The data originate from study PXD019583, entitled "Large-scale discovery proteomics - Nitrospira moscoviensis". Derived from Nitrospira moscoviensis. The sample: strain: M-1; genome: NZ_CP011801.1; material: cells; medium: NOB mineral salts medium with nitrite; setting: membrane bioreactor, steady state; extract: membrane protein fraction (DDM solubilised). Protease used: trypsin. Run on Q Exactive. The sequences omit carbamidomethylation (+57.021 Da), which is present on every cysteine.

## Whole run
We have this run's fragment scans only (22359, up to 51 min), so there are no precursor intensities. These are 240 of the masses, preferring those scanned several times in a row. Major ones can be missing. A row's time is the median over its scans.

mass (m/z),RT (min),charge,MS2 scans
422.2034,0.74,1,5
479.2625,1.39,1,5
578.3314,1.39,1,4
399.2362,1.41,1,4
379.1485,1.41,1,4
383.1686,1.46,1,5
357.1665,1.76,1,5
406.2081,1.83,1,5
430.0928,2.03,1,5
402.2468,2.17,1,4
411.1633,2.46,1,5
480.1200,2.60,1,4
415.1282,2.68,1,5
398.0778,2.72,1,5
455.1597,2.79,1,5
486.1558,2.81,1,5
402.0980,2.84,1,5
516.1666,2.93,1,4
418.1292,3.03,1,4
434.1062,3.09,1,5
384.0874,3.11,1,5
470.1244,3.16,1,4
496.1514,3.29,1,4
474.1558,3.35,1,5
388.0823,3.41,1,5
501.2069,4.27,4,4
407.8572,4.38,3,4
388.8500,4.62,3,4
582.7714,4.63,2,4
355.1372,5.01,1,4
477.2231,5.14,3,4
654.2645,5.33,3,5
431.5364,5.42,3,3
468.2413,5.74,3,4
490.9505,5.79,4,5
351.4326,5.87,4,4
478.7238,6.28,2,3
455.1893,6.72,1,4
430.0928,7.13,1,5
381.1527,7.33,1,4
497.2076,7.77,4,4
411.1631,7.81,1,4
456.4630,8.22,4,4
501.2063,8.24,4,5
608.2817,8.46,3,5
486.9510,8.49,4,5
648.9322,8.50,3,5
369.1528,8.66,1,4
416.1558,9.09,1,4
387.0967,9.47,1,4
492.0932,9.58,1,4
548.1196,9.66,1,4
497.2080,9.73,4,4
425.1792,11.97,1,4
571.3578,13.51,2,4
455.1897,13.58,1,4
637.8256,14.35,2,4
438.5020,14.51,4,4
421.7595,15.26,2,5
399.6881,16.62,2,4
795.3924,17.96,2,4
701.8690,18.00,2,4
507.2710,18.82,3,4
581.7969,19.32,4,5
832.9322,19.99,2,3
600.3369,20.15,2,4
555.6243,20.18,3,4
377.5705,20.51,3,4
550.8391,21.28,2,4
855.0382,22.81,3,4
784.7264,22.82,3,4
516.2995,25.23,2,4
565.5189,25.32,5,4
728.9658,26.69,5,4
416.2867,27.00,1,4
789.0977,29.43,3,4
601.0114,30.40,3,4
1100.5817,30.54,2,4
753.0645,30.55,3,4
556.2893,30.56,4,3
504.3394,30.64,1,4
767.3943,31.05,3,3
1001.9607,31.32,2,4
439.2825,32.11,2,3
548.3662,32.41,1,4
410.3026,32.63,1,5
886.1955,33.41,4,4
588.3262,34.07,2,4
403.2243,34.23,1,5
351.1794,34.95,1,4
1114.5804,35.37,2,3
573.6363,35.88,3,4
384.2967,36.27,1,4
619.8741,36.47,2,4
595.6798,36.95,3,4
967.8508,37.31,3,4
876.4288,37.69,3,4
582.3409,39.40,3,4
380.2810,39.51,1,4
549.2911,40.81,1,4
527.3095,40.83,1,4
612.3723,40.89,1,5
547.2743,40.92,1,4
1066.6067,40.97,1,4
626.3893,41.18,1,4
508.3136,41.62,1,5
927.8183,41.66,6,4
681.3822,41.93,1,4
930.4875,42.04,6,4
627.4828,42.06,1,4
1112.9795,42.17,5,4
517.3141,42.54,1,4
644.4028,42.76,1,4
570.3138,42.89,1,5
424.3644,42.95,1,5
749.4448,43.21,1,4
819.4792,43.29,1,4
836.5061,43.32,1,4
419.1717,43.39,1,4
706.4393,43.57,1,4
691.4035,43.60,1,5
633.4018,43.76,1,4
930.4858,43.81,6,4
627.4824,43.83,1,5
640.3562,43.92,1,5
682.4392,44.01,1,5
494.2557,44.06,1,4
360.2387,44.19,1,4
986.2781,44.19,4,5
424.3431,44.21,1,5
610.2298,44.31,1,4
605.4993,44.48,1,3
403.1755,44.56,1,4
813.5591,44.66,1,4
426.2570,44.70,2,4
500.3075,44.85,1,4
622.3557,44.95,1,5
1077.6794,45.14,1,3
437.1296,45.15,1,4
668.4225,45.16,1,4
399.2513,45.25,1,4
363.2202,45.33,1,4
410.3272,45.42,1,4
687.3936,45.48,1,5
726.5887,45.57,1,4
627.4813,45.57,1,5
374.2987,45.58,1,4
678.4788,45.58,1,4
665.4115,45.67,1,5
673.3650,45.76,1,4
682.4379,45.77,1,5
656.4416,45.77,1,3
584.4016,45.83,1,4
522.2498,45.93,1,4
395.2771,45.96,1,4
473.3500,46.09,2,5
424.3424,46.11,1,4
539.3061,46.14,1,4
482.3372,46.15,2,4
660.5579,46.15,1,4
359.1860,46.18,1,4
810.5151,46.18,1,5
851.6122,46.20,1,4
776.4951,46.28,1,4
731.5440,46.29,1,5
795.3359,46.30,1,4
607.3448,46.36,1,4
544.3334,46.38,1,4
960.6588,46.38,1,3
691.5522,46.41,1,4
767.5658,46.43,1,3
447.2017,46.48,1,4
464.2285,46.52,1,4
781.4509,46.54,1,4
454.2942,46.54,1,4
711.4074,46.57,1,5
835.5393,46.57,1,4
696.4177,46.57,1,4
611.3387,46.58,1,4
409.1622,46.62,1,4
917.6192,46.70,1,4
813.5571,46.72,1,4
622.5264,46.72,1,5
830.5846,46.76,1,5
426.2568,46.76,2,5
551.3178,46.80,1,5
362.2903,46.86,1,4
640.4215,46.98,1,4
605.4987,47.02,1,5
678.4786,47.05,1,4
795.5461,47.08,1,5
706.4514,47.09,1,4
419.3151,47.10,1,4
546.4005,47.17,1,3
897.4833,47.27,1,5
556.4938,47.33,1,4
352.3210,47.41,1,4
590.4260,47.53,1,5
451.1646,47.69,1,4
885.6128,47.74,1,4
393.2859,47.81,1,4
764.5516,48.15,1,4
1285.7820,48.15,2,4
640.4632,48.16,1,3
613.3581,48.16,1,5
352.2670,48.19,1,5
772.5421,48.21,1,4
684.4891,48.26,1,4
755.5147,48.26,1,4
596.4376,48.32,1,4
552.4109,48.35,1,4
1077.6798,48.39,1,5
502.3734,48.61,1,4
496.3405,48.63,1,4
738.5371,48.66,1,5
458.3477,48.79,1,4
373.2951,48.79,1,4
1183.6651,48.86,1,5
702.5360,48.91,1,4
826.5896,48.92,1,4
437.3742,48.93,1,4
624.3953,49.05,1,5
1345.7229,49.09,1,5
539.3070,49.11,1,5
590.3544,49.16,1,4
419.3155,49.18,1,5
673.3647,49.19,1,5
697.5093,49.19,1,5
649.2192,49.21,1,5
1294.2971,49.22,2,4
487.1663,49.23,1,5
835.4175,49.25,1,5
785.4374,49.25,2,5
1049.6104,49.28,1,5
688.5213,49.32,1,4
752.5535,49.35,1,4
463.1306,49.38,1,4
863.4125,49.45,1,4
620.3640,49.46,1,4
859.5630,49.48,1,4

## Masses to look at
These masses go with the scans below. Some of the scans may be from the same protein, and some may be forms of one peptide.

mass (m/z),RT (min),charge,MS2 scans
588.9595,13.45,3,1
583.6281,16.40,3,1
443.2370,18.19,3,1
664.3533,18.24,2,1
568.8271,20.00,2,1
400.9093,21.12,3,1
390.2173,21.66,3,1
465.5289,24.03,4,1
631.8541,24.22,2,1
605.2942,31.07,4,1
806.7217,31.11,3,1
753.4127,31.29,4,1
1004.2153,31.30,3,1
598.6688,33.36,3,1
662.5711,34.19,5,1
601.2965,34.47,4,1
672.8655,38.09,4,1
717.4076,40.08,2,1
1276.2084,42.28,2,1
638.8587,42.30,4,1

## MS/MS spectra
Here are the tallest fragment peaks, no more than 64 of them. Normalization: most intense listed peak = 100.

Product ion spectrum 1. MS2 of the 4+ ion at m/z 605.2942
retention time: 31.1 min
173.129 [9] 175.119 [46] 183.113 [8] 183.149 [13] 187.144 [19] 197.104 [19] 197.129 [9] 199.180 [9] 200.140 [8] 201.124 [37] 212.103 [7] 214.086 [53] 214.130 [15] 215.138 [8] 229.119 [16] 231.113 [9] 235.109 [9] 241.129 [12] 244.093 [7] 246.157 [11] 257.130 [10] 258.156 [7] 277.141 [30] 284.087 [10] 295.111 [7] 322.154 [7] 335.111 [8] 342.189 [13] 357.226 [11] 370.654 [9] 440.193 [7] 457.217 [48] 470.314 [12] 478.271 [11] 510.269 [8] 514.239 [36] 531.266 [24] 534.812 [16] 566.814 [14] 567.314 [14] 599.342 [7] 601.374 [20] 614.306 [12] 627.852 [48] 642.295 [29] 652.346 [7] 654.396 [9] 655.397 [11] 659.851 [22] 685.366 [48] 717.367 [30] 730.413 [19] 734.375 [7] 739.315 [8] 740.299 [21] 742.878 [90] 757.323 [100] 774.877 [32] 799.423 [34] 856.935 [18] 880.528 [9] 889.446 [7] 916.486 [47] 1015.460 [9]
ID: GRQDGQDLDDWLRAEEIVM[Oxidation]R
Reliability: 99%
Competing matches: none
Peaks accounted for: 175.119 y1; 322.154 y2; 510.269 y8^2; 566.814 y9^2; 659.851 y10^2; 717.367 y11^2; 774.877 y12^2; 214.130 b2; 342.189 b3; 457.217 b4; 514.239 b5; 642.295 b6; 757.323 b7; 258.156 y2-CH4SO; 357.226 y3-CH4SO; 478.271 y8-CH4SO^2; 534.812 y9-CH4SO^2; 627.852 y10-CH4SO^2; 685.366 y11-CH4SO^2; 742.878 y12-CH4SO^2; 197.104 b2-NH3; 440.193 b4-NH3; 739.315 b7-H2O; 740.299 b7-NH3; 370.654 b7-NH3^2; 567.314 y9^2 M+1

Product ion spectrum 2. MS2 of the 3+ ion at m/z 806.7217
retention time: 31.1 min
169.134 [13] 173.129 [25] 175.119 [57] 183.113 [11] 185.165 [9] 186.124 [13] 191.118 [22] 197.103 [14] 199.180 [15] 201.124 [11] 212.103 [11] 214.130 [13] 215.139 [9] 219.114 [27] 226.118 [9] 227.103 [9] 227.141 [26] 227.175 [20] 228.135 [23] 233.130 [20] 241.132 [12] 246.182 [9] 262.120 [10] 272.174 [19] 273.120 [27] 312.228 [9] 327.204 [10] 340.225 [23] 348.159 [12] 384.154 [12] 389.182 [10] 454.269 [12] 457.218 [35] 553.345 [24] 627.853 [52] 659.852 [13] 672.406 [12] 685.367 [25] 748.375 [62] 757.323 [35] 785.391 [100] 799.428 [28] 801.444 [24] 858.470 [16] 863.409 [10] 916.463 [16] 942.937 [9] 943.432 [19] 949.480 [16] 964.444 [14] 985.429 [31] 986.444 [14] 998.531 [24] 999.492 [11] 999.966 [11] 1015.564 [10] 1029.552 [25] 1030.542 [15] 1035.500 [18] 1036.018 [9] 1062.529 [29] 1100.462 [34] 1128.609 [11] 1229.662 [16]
The same neutral mass as scan 1, at another charge and at about the same time. Shared peaks include scan 1's b2, b4, b7, y1 and y10^2.
ID: GRQDGQDLDDWLRAEEIVM[Oxidation]R
Reliability: 90%
Competing matches: none
Peaks accounted for: 175.119 y1; 659.852 y10^2; 214.130 b2; 457.218 b4; 757.323 b7; 985.429 b9; 1100.462 b10; 942.937 b16^2; 799.428 y7-CH4SO; 627.853 y10-CH4SO^2; 197.103 b2-NH3; 785.391 prec-CH4SO^3; 943.432 b16^2 M+1

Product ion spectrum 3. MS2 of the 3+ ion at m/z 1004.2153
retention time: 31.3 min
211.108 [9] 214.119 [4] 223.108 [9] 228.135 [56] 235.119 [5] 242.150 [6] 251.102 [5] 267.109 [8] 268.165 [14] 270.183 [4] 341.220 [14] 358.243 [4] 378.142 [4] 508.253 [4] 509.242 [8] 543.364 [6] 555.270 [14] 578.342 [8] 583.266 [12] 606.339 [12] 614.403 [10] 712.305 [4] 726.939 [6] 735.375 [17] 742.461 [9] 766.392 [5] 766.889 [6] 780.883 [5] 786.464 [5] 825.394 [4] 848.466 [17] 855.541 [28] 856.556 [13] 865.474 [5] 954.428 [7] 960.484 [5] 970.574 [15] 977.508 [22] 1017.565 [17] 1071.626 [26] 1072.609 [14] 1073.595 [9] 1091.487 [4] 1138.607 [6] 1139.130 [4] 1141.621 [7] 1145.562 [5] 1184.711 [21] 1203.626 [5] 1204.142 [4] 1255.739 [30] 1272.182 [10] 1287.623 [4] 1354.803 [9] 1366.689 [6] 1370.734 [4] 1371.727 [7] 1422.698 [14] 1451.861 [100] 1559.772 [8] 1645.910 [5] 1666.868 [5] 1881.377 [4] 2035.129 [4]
ID: VQLQHEIEPAGYGHPVALTDLQAAAILR
Reliability: 99%
Competing matches: none
Peaks accounted for: 543.364 y5; 614.403 y6; 742.461 y7; 855.541 y8; 970.574 y9; 1071.626 y10; 1184.711 y11; 1255.739 y12; 1354.803 y13; 1451.861 y14; 1017.565 y20^2; 228.135 b2; 341.220 b3; 606.339 b5; 735.375 b6; 848.466 b7; 977.508 b8; 1422.698 b13; 1559.772 b14; 211.108 b2-NH3; 960.484 b8-NH3; 578.342 a5; 214.119 int. AAA; 235.119 int. HP; 242.150 int. QL; 267.109 int. HE; 268.165 int. PVA; 508.253 int. LQHE; 583.266 int. PAGYGH

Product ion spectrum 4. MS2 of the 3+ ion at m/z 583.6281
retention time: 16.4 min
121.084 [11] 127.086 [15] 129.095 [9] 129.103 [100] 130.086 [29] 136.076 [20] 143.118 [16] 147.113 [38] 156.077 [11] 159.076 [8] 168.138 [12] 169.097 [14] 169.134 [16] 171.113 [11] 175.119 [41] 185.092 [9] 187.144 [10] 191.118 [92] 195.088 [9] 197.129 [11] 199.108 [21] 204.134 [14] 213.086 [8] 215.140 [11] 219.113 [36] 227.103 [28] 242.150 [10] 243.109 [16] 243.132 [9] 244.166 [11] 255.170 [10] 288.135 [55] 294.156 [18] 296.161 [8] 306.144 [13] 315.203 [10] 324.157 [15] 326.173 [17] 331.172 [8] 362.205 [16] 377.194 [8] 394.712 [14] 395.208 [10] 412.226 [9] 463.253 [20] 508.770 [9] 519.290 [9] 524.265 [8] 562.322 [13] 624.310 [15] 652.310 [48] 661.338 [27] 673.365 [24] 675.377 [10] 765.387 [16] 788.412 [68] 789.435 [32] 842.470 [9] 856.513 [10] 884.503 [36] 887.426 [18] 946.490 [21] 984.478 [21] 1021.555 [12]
ID: HGVTQELPPEPASMQK
Reliability: 98%
Competing matches: none
Peaks accounted for: 147.113 y1; 661.338 y6; 331.172 y6^2; 887.426 y8; 984.478 y9; 195.088 b2; 294.156 b3; 395.208 b4; 652.310 b6; 765.387 b7; 129.103 y1-H2O; 130.086 y1-NH3; 377.194 b4-H2O; 624.310 a6
Probable second peptide in the scan: AFSAPEVTGTGK, charge 2, m/z 582.80; its peaks: 204.134 y2; 219.113 b2; 306.144 b3; 362.205 y4; 463.253 y5; 562.322 y6; 788.412 y8; 946.490 y10

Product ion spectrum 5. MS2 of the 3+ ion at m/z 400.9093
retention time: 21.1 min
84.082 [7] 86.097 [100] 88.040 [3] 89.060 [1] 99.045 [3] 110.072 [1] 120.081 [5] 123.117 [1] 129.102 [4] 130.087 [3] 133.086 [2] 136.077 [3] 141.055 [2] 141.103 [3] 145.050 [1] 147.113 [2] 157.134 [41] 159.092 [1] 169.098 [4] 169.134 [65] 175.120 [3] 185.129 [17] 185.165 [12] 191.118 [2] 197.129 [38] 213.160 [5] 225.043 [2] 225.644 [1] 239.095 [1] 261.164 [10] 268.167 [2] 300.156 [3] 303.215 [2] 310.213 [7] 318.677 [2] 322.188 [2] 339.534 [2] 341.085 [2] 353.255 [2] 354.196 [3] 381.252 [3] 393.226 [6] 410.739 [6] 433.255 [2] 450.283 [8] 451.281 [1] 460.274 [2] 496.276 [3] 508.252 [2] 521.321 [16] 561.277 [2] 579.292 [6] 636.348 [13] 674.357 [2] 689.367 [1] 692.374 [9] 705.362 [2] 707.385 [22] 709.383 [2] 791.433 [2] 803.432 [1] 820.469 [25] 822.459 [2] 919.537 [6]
ID: LAPVLADAFRK
Reliability: 99%
Competing matches: none
Peaks accounted for: 147.113 y1; 303.215 y2; 450.283 y3; 225.644 y3^2; 521.321 y4; 261.164 y4^2; 636.348 y5; 318.677 y5^2; 707.385 y6; 354.196 y6^2; 820.469 y7; 410.739 y7^2; 919.537 y8; 460.274 y8^2; 339.534 y9^3; 185.129 b2; 381.252 b4; 129.102 y1-H2O; 130.087 y1-NH3; 433.255 y3-NH3; 157.134 a2; 353.255 a4; 141.103 int. AP-CO; 169.098 int. AP; 169.134 int. PV-CO; 185.165 int. VL-CO; 197.129 int. PV; 213.160 int. VL; 268.167 int. APV; 300.156 int. LAD; 310.213 int. PVL; 496.276 int. PVLAD; 84.082 immonium K-NH3; 86.097 immonium L/I; 88.040 immonium D; 120.081 immonium F

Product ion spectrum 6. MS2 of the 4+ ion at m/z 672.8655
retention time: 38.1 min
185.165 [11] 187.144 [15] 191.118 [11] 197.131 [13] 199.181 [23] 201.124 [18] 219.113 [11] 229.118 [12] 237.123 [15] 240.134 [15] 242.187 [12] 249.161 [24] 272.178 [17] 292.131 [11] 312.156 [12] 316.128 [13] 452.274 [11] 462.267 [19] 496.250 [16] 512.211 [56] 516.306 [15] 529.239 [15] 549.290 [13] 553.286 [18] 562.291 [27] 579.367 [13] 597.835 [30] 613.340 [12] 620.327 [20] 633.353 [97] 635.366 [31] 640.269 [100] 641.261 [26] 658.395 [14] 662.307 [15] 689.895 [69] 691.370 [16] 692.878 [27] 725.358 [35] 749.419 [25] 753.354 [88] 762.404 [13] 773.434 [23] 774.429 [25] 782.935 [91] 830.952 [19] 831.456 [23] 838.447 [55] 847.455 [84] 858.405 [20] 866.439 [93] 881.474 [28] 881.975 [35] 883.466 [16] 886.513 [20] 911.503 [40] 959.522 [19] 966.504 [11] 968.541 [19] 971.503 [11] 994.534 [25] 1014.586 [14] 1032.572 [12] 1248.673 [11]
ID: unknown

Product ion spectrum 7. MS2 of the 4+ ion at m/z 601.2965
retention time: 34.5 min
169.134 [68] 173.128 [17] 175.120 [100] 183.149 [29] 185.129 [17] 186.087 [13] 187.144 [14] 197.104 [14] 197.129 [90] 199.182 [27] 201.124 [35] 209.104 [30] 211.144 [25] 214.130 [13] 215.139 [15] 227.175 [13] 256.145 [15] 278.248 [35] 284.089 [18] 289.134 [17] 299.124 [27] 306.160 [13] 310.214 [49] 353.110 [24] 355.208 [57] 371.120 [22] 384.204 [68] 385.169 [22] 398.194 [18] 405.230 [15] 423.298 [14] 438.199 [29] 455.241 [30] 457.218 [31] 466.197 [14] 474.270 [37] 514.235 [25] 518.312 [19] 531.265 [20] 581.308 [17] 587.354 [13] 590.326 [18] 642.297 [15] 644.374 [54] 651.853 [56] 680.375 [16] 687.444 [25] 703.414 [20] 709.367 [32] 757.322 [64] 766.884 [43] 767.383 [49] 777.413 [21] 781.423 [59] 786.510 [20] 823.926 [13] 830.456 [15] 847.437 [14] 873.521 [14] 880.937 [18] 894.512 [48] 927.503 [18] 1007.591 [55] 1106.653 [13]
Compared with scan 2, this peptide measures about 15.99 Da lighter. Recurring here: that scan's b2, b4, b7 and y1. Moved by the same mass, divided by the ion's charge: scan 2's y10^2 to 651.853.
ID: GRQDGQDLDDWLRAEEIVMR
Reliability: 99%
Competing matches: none
Peaks accounted for: 175.120 y1; 306.160 y2; 405.230 y3; 518.312 y4; 847.437 y7; 651.853 y10^2; 709.367 y11^2; 766.884 y12^2; 880.937 y14^2; 214.130 b2; 457.218 b4; 514.235 b5; 642.297 b6; 757.322 b7; 289.134 y2-NH3; 197.104 b2-NH3; 767.383 y12^2 M+1

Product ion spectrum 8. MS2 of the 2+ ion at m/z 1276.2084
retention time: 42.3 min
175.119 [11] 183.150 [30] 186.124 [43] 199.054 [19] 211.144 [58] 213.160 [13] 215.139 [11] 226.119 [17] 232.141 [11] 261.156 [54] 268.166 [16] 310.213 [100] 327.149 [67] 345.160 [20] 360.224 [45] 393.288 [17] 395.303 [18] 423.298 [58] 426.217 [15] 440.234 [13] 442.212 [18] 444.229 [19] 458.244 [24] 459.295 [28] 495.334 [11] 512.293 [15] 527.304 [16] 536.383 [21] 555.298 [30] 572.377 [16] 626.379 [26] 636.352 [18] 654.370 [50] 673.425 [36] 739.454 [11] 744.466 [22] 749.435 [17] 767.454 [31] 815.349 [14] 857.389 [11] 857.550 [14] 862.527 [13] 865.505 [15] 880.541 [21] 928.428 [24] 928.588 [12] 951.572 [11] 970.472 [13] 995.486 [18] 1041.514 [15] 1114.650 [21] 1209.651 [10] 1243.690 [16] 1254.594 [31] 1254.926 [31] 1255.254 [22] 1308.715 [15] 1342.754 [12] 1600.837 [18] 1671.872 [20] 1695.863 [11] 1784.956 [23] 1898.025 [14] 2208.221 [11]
ID: TKNNPVLIGESGVGKTAIVEGLAQR
Reliability: 70%
Competing matches: none
Peaks accounted for: 175.119 y1; 458.244 b4; 555.298 b5; 654.370 b6; 767.454 b7; 880.541 b8; 527.304 y5-NH3; 440.234 b4-H2O; 636.352 b6-H2O; 749.435 b7-H2O; 862.527 b8-H2O; 739.454 a7

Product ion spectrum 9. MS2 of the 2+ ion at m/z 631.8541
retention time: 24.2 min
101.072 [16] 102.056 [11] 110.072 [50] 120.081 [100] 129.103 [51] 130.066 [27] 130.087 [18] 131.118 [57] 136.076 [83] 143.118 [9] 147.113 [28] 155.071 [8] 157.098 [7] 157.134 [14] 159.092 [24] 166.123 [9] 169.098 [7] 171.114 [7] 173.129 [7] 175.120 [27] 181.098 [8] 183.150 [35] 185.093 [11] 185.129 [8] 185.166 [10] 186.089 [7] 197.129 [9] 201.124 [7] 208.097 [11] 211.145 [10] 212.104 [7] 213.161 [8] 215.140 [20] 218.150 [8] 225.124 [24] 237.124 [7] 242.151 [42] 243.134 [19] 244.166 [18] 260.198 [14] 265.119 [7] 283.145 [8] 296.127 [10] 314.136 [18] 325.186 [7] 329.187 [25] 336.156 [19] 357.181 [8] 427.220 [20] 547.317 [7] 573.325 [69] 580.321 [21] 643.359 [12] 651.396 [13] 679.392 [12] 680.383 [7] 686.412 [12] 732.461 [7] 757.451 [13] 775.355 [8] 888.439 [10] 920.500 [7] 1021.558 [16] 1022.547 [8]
ID: LQTYALPSELK
Reliability: 99%
Competing matches: none
Peaks accounted for: 147.113 y1; 260.198 y2; 573.325 y5; 686.412 y6; 757.451 y7; 1021.558 y9; 242.151 b2; 129.103 y1-H2O; 130.087 y1-NH3; 225.124 b2-NH3; 325.186 b3-H2O; 296.127 int. PSE-H2O; 314.136 int. PSE; 336.156 int. TYA; 427.220 int. LPSE; 101.072 immonium Q; 102.056 immonium E; 136.076 immonium Y

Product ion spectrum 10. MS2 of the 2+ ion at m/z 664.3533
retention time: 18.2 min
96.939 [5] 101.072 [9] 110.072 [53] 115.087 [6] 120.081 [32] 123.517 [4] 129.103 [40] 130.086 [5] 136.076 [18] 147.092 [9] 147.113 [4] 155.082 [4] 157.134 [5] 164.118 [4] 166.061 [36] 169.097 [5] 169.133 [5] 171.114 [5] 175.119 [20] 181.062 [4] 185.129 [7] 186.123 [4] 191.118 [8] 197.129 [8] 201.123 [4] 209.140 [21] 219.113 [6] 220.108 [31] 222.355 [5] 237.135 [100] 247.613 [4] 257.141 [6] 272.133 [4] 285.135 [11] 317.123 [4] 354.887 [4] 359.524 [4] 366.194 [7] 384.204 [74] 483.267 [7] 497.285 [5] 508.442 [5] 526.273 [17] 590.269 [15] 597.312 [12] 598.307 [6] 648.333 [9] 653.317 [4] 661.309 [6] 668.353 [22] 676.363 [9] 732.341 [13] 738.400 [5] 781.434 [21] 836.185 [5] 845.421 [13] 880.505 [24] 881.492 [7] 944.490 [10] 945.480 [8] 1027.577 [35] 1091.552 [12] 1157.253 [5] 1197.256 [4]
ID: VHFVLAAPGM[Oxidation]NR
Reliability: 99%
Competing matches: none
Peaks accounted for: 175.119 y1; 590.269 y5; 661.309 y6; 732.341 y7; 845.421 y8; 944.490 y9; 1091.552 y10; 237.135 b2; 384.204 b3; 483.267 b4; 272.133 y2-NH3; 526.273 y5-CH4SO; 366.194 b3-H2O; 209.140 a2; 155.082 int. PG; 157.134 int. LA-CO; 169.097 int. AP; 185.129 int. LA; 285.135 int. HF; 497.285 int. HFVL; 110.072 immonium H; 120.081 immonium F

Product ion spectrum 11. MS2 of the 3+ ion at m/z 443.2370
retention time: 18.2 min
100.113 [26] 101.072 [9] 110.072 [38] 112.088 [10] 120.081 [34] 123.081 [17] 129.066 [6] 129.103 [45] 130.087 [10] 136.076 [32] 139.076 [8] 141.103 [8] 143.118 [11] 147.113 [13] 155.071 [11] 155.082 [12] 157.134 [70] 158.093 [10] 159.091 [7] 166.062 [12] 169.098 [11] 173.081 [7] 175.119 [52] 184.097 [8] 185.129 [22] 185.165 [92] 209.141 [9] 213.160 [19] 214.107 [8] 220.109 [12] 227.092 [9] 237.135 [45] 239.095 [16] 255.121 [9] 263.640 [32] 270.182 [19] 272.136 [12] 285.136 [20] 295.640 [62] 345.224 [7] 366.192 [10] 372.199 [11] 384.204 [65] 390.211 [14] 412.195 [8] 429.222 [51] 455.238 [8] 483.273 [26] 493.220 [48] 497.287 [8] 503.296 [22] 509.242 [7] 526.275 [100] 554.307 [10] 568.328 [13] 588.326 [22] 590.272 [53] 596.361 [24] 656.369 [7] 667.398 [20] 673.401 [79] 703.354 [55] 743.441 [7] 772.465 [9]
Same neutral mass as scan 10, in a different charge state and at about the same time. Shared peaks include scan 10's b2, b3, b4, y1 and y5.
ID: VHFVLAAPGM[Oxidation]NR
Reliability: 99%
Competing matches: none
Peaks accounted for: 175.119 y1; 493.220 y4; 590.272 y5; 295.640 y5^2; 237.135 b2; 384.204 b3; 483.273 b4; 596.361 b5; 667.398 b6; 158.093 y1-NH3; 272.136 y2-NH3; 372.199 y3-CH4SO; 429.222 y4-CH4SO; 526.275 y5-CH4SO; 263.640 y5-CH4SO^2; 366.192 b3-H2O; 209.141 a2; 497.287 int. HFVL; 110.072 immonium H; 112.088 immonium R-NH3; 120.081 immonium F
Probable second peptide in the scan: LVGILTNR, charge 2, m/z 443.28; its peaks: 213.160 b2; 270.182 b3; 390.211 y3; 503.296 y4; 673.401 y6; 772.465 y7

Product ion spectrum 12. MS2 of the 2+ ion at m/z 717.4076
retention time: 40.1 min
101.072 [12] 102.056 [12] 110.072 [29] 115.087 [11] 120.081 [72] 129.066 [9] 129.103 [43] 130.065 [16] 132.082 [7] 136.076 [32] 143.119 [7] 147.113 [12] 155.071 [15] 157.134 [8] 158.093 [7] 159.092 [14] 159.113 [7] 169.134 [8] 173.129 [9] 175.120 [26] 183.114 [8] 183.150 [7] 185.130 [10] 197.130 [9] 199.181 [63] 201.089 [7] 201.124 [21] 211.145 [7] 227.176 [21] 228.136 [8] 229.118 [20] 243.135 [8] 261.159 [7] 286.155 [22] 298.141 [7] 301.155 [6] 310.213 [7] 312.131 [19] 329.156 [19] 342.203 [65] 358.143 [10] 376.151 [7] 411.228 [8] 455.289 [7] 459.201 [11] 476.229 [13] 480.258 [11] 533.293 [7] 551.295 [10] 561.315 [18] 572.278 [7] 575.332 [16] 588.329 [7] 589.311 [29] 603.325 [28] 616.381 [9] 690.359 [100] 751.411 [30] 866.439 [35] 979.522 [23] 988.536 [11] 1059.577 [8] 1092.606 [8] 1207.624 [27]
ID: LIDLLDSLAASFR
Reliability: 99%
Competing matches: none
Peaks accounted for: 175.120 y1; 480.258 y4; 551.295 y5; 751.411 y7; 866.439 y8; 979.522 y9; 1092.606 y10; 1207.624 y11; 227.176 b2; 342.203 b3; 455.289 b4; 158.093 y1-NH3; 199.181 a2; 120.081 immonium F

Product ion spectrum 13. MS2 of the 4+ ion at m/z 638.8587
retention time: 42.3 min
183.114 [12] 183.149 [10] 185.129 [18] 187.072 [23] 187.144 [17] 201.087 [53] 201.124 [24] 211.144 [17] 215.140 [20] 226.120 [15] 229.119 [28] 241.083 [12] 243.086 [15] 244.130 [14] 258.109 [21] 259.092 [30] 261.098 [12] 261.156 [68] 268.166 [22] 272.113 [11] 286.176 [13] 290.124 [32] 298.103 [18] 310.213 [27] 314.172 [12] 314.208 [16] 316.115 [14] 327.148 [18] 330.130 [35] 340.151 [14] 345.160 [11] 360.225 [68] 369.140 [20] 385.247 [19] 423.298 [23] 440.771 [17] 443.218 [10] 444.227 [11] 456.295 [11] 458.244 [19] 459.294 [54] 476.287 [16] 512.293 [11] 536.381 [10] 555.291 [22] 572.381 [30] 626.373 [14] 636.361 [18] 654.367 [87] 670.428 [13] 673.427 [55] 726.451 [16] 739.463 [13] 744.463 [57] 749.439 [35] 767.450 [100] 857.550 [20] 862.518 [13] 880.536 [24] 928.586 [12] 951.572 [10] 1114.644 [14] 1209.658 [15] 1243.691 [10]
ID: no peptide assigned

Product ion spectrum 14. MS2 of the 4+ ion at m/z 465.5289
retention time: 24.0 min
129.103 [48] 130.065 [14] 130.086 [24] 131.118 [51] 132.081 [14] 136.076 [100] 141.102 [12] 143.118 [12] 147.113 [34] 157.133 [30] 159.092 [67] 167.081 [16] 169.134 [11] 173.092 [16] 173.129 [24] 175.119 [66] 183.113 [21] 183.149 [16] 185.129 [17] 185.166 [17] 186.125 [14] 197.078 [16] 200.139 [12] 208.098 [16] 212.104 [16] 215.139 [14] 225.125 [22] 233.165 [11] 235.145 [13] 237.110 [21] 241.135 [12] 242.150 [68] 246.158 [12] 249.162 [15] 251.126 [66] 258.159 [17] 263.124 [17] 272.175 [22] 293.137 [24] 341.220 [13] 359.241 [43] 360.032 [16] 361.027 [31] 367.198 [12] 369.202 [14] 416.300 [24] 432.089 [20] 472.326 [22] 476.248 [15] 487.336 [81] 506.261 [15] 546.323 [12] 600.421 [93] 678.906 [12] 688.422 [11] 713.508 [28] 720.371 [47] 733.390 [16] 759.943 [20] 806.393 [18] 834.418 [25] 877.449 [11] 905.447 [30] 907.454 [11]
ID: LQVYDRTQAAILAIRK
Reliability: 90%
Competing matches: none
Peaks accounted for: 147.113 y1; 416.300 y3; 487.336 y4; 600.421 y5; 713.508 y6; 759.943 y13^2; 242.150 b2; 341.220 b3; 129.103 y1-H2O; 130.086 y1-NH3; 200.139 y3-NH3^2; 225.125 b2-NH3; 136.076 immonium Y

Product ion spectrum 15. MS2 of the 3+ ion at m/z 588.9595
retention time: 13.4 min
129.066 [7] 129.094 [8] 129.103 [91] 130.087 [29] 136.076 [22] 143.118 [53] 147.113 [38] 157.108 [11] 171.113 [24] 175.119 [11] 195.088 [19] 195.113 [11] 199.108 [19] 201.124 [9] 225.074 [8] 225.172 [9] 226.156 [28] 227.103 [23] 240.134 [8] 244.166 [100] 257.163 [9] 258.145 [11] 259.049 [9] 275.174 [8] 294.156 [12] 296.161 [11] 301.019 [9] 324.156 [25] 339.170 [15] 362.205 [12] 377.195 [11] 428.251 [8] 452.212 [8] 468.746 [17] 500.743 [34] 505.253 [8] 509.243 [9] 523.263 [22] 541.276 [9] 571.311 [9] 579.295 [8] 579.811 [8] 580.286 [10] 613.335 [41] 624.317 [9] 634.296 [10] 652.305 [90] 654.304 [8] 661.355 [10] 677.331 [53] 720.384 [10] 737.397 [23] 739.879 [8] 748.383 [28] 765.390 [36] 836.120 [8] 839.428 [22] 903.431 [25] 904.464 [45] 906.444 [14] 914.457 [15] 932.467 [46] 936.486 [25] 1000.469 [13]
Compared with scan 4, the neutral mass is about 15.99 Da heavier. Shared peaks include scan 4's b2, b3, b6, b7 and y1. Shifted by that mass, divided by the ion's charge: scan 4's y6 to 677.331, y6^2 to 339.170, y8 to 903.431, y9 to 1000.469.
ID: HGVTQELPPEPASM[Oxidation]QK
Reliability: 99%
Competing matches: none
Peaks accounted for: 147.113 y1; 275.174 y2; 509.243 y4; 677.331 y6; 339.170 y6^2; 903.431 y8; 452.212 y8^2; 1000.469 y9; 500.743 y9^2; 195.088 b2; 294.156 b3; 523.263 b5; 652.305 b6; 765.390 b7; 129.103 y1-H2O; 130.087 y1-NH3; 257.163 y2-H2O; 258.145 y2-NH3; 613.335 y6-CH4SO; 839.428 y8-CH4SO; 936.486 y9-CH4SO; 468.746 y9-CH4SO^2; 377.195 b4-H2O; 505.253 b5-H2O; 634.296 b6-H2O; 737.397 a7; 324.156 int. PPE

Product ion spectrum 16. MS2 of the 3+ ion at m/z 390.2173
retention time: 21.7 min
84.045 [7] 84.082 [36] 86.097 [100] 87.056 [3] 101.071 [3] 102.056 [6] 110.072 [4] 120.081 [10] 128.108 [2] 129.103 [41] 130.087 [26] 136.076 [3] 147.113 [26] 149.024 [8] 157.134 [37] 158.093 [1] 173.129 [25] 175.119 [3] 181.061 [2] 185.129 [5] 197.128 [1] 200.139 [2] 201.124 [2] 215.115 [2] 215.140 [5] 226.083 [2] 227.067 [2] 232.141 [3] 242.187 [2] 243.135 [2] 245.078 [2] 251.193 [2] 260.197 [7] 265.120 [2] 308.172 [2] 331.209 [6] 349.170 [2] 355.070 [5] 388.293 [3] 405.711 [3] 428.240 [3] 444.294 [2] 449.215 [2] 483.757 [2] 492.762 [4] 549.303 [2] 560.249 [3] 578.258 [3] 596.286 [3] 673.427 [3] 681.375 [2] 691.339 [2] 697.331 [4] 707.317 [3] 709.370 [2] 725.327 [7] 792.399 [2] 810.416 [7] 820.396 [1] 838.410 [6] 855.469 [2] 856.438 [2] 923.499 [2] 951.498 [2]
ID: ALEYREFLK
Reliability: 99%
Competing matches: none
Peaks accounted for: 147.113 y1; 260.197 y2; 855.469 y6; 428.240 y6^2; 492.762 y7^2; 549.303 y8^2; 185.129 b2; 129.103 y1-H2O; 130.087 y1-NH3; 242.187 y2-H2O; 483.757 y7-H2O^2; 157.134 a2; 215.140 int. LE-CO; 243.135 int. LE; 449.215 int. EYR; 578.258 int. EYRE; 596.286 int. YREF; 84.045 immonium E-H2O; 84.082 immonium K-NH3; 86.097 immonium L/I; 102.056 immonium E; 120.081 immonium F; 136.076 immonium Y

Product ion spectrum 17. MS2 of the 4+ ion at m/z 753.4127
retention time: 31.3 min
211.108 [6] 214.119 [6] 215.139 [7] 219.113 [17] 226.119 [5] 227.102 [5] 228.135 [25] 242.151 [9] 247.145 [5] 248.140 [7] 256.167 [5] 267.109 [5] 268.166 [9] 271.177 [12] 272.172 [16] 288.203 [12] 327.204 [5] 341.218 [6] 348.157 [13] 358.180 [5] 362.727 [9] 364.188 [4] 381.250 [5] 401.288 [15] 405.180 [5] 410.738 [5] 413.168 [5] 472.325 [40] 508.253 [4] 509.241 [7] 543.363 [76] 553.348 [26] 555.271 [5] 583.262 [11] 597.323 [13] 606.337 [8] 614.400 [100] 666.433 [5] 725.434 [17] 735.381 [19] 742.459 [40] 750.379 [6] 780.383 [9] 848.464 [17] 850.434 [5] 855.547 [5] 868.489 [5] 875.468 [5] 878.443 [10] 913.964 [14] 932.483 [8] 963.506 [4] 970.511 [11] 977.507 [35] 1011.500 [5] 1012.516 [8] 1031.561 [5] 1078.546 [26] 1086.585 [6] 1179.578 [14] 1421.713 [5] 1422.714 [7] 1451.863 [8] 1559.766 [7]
Same neutral mass as scan 3, at another charge and at about the same time. The peaks in common include scan 3's b8, b13, b14, y5, y6, y7, y8 and y14.
ID: VQLQHEIEPAGYGHPVALTDLQAAAILR
Reliability: 99%
Competing matches: none
Peaks accounted for: 288.203 y2; 401.288 y3; 472.325 y4; 543.363 y5; 614.400 y6; 742.459 y7; 855.547 y8; 1451.863 y14; 228.135 b2; 341.218 b3; 606.337 b5; 735.381 b6; 848.464 b7; 977.507 b8; 1422.714 b13; 1559.766 b14; 780.383 b14^2; 878.443 b16^2; 913.964 b17^2; 970.511 b18^2; 1078.546 b20^2; 271.177 y2-NH3; 725.434 y7-NH3; 211.108 b2-NH3; 1012.516 b19-NH3^2; 214.119 int. AAA; 215.139 int. LT; 226.119 int. PAG; 227.102 int. EP; 242.151 int. QL; 256.167 int. AAI; 267.109 int. HE; 268.166 int. PVA; 327.204 int. AAAI; 381.250 int. PVAL; 508.253 int. LQHE; 509.241 int. HEIE; 583.262 int. PAGYGH; 597.323 int. PVALTD

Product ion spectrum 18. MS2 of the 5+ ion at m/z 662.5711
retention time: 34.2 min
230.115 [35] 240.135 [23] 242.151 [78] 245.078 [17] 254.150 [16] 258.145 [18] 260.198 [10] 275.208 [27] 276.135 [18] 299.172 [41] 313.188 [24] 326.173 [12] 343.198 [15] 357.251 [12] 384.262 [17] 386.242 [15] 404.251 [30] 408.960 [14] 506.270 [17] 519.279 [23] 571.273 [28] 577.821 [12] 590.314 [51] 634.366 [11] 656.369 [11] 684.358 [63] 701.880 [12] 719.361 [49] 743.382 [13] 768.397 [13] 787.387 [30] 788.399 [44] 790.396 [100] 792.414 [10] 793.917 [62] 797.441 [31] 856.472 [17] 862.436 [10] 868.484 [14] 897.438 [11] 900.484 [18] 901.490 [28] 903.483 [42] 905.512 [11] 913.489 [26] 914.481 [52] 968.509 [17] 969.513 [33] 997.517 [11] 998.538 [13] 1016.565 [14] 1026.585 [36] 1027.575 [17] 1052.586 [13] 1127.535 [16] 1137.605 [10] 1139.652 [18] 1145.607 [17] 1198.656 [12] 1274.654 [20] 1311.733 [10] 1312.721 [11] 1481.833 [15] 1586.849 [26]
ID: LQGIFQVRPDILTQIPSKEELLAEADEKK
Reliability: 99%
Competing matches: none
Peaks accounted for: 275.208 y2; 404.251 y3; 519.279 y4; 590.314 y5; 719.361 y6; 790.396 y7; 903.483 y8; 1016.565 y9; 1145.607 y10; 1274.654 y11; 701.880 y12^2; 1586.849 y14; 793.917 y14^2; 914.481 y16^2; 1311.733 y23^2; 242.151 b2; 299.172 b3; 577.821 b10^2; 634.366 b11^2; 1481.833 b13; 386.242 y3-H2O; 1137.605 b10-NH3; 230.115 int. TQ; 240.135 int. KE-H2O; 245.078 int. DE; 258.145 int. KE; 276.135 int. FQ; 313.188 int. PSK; 326.173 int. PDI; 343.198 int. LTQ; 571.273 int. PSKEE; 684.358 int. PSKEEL

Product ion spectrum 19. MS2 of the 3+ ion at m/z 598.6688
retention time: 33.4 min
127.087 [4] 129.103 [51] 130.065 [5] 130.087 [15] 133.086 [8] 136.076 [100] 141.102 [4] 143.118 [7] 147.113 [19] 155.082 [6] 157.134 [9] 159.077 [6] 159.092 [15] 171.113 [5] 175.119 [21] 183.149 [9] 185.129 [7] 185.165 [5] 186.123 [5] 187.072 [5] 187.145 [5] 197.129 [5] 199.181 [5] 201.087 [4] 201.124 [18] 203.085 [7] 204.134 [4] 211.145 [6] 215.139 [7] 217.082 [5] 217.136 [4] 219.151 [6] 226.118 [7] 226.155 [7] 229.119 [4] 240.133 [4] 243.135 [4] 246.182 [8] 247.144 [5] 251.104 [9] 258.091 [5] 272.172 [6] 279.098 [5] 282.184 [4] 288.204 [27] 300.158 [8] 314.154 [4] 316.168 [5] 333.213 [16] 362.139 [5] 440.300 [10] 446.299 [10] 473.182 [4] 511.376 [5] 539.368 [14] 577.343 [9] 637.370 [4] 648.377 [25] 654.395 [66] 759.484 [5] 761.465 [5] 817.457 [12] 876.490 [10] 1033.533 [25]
ID: RLLGVDYTDIAMLSVK
Reliability: 99%
Competing matches: none
Peaks accounted for: 147.113 y1; 246.182 y2; 333.213 y3; 446.299 y4; 577.343 y5; 648.377 y6; 761.465 y7; 876.490 y8; 440.300 b4; 539.368 b5; 654.395 b6; 817.457 b7; 1033.533 b9; 129.103 y1-H2O; 130.087 y1-NH3; 215.139 y4-NH3^2; 127.087 b2-NH3^2; 637.370 b6-NH3; 511.376 a5; 143.118 int. LG-CO; 157.134 int. IA-CO; 171.113 int. LG; 185.129 int. IA; 201.124 int. LS; 203.085 int. AM; 217.082 int. TD; 229.119 int. DI; 251.104 int. DY-CO; 279.098 int. DY; 300.158 int. DIA; 316.168 int. IAM; 136.076 immonium Y

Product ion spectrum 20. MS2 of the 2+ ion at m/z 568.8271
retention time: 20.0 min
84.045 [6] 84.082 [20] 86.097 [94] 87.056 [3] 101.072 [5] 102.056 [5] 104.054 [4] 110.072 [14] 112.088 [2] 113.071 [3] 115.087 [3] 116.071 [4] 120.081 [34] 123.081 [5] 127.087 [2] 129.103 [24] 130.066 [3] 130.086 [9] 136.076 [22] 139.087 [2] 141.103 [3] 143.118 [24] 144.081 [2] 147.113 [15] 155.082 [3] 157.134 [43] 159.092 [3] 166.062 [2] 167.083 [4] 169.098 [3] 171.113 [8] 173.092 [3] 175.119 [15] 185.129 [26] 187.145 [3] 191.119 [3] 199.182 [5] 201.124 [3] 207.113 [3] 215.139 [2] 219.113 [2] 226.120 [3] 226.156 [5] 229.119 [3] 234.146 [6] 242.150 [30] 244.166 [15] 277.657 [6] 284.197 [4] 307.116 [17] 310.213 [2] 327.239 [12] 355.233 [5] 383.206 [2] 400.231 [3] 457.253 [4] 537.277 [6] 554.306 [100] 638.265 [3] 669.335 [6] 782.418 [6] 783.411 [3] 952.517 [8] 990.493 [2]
ID: ALGIIDPGPQR
Reliability: 99%
Competing matches: none
Peaks accounted for: 175.119 y1; 400.231 y3; 457.253 y4; 554.306 y5; 277.657 y5^2; 669.335 y6; 782.418 y7; 952.517 y9; 185.129 b2; 242.150 b3; 355.233 b4; 383.206 y3-NH3; 537.277 y5-NH3; 157.134 a2; 327.239 a4; 127.087 int. PG-CO; 143.118 int. LG-CO; 155.082 int. PG; 171.113 int. LG; 201.124 int. ID-CO; 226.120 int. PQ; 229.119 int. ID; 284.197 int. LGI; 84.045 immonium Q-NH3; 86.097 immonium L/I; 101.072 immonium Q; 112.088 immonium R-NH3

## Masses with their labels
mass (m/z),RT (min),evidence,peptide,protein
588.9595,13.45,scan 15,HGVTQELPPEPASM[Oxidation]QK,DUF2934 domain-containing protein (A0A0K2GEJ1)
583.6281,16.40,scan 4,HGVTQELPPEPASMQK,DUF2934 domain-containing protein (A0A0K2GEJ1)
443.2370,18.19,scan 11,VHFVLAAPGM[Oxidation]NR,Lipoprotein (A0A0K2GBJ4)
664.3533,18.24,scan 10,VHFVLAAPGM[Oxidation]NR,Lipoprotein (A0A0K2GBJ4)
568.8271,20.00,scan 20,ALGIIDPGPQR,DUF4340 domain-containing protein (A0A0K2G9H5)
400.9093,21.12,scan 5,LAPVLADAFRK,Lipoprotein (A0A0K2GBJ4)
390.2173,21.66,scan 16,ALEYREFLK,Lipoprotein (A0A0K2GBJ4)
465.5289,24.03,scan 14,LQVYDRTQAAILAIRK,liaR
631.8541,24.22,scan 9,LQTYALPSELK,clpC
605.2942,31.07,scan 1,GRQDGQDLDDWLRAEEIVM[Oxidation]R,DUF2934 domain-containing protein (A0A0K2GEJ1)
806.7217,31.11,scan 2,GRQDGQDLDDWLRAEEIVM[Oxidation]R,DUF2934 domain-containing protein (A0A0K2GEJ1)
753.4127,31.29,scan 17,VQLQHEIEPAGYGHPVALTDLQAAAILR,Lipoprotein (A0A0K2GBJ4)
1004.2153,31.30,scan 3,VQLQHEIEPAGYGHPVALTDLQAAAILR,Lipoprotein (A0A0K2GBJ4)
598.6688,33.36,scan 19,RLLGVDYTDIAMLSVK,DUF4340 domain-containing protein (A0A0K2G9H5)
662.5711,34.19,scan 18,LQGIFQVRPDILTQIPSKEELLAEADEKK,DUF4340 domain-containing protein (A0A0K2G9H5)
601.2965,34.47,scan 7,GRQDGQDLDDWLRAEEIVMR,DUF2934 domain-containing protein (A0A0K2GEJ1)
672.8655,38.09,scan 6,unknown,-
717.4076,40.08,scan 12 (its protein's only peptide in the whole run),LIDLLDSLAASFR,UDP-N-acetylglucosamine 2-epimerase (A0A0K2GG94) (rests on one peptide)
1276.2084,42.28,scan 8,TKNNPVLIGESGVGKTAIVEGLAQR (uncertain),"clpC, if the peptide is right"
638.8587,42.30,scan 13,unknown,-

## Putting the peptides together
- Scans 1, 2, 4, 7 and 15: 2 peptides of DUF2934 domain-containing protein (NITMOv2_2963, A0A0K2GEJ1). These scans cover residues 13-28 and 49-68 of its 75 residues.
- Scans 3, 5, 10, 11, 16 and 17: 4 peptides of Lipoprotein (NITMOv2_1527, A0A0K2GBJ4). These scans cover residues 46-73, 106-116, 123-134 and 204-212 of its 220 residues.
- Scans 18, 19 and 20: 3 peptides of DUF4340 domain-containing protein (NITMOv2_1172, A0A0K2G9H5). These scans cover residues 238-248, 317-332 and 427-455 of its 457 residues.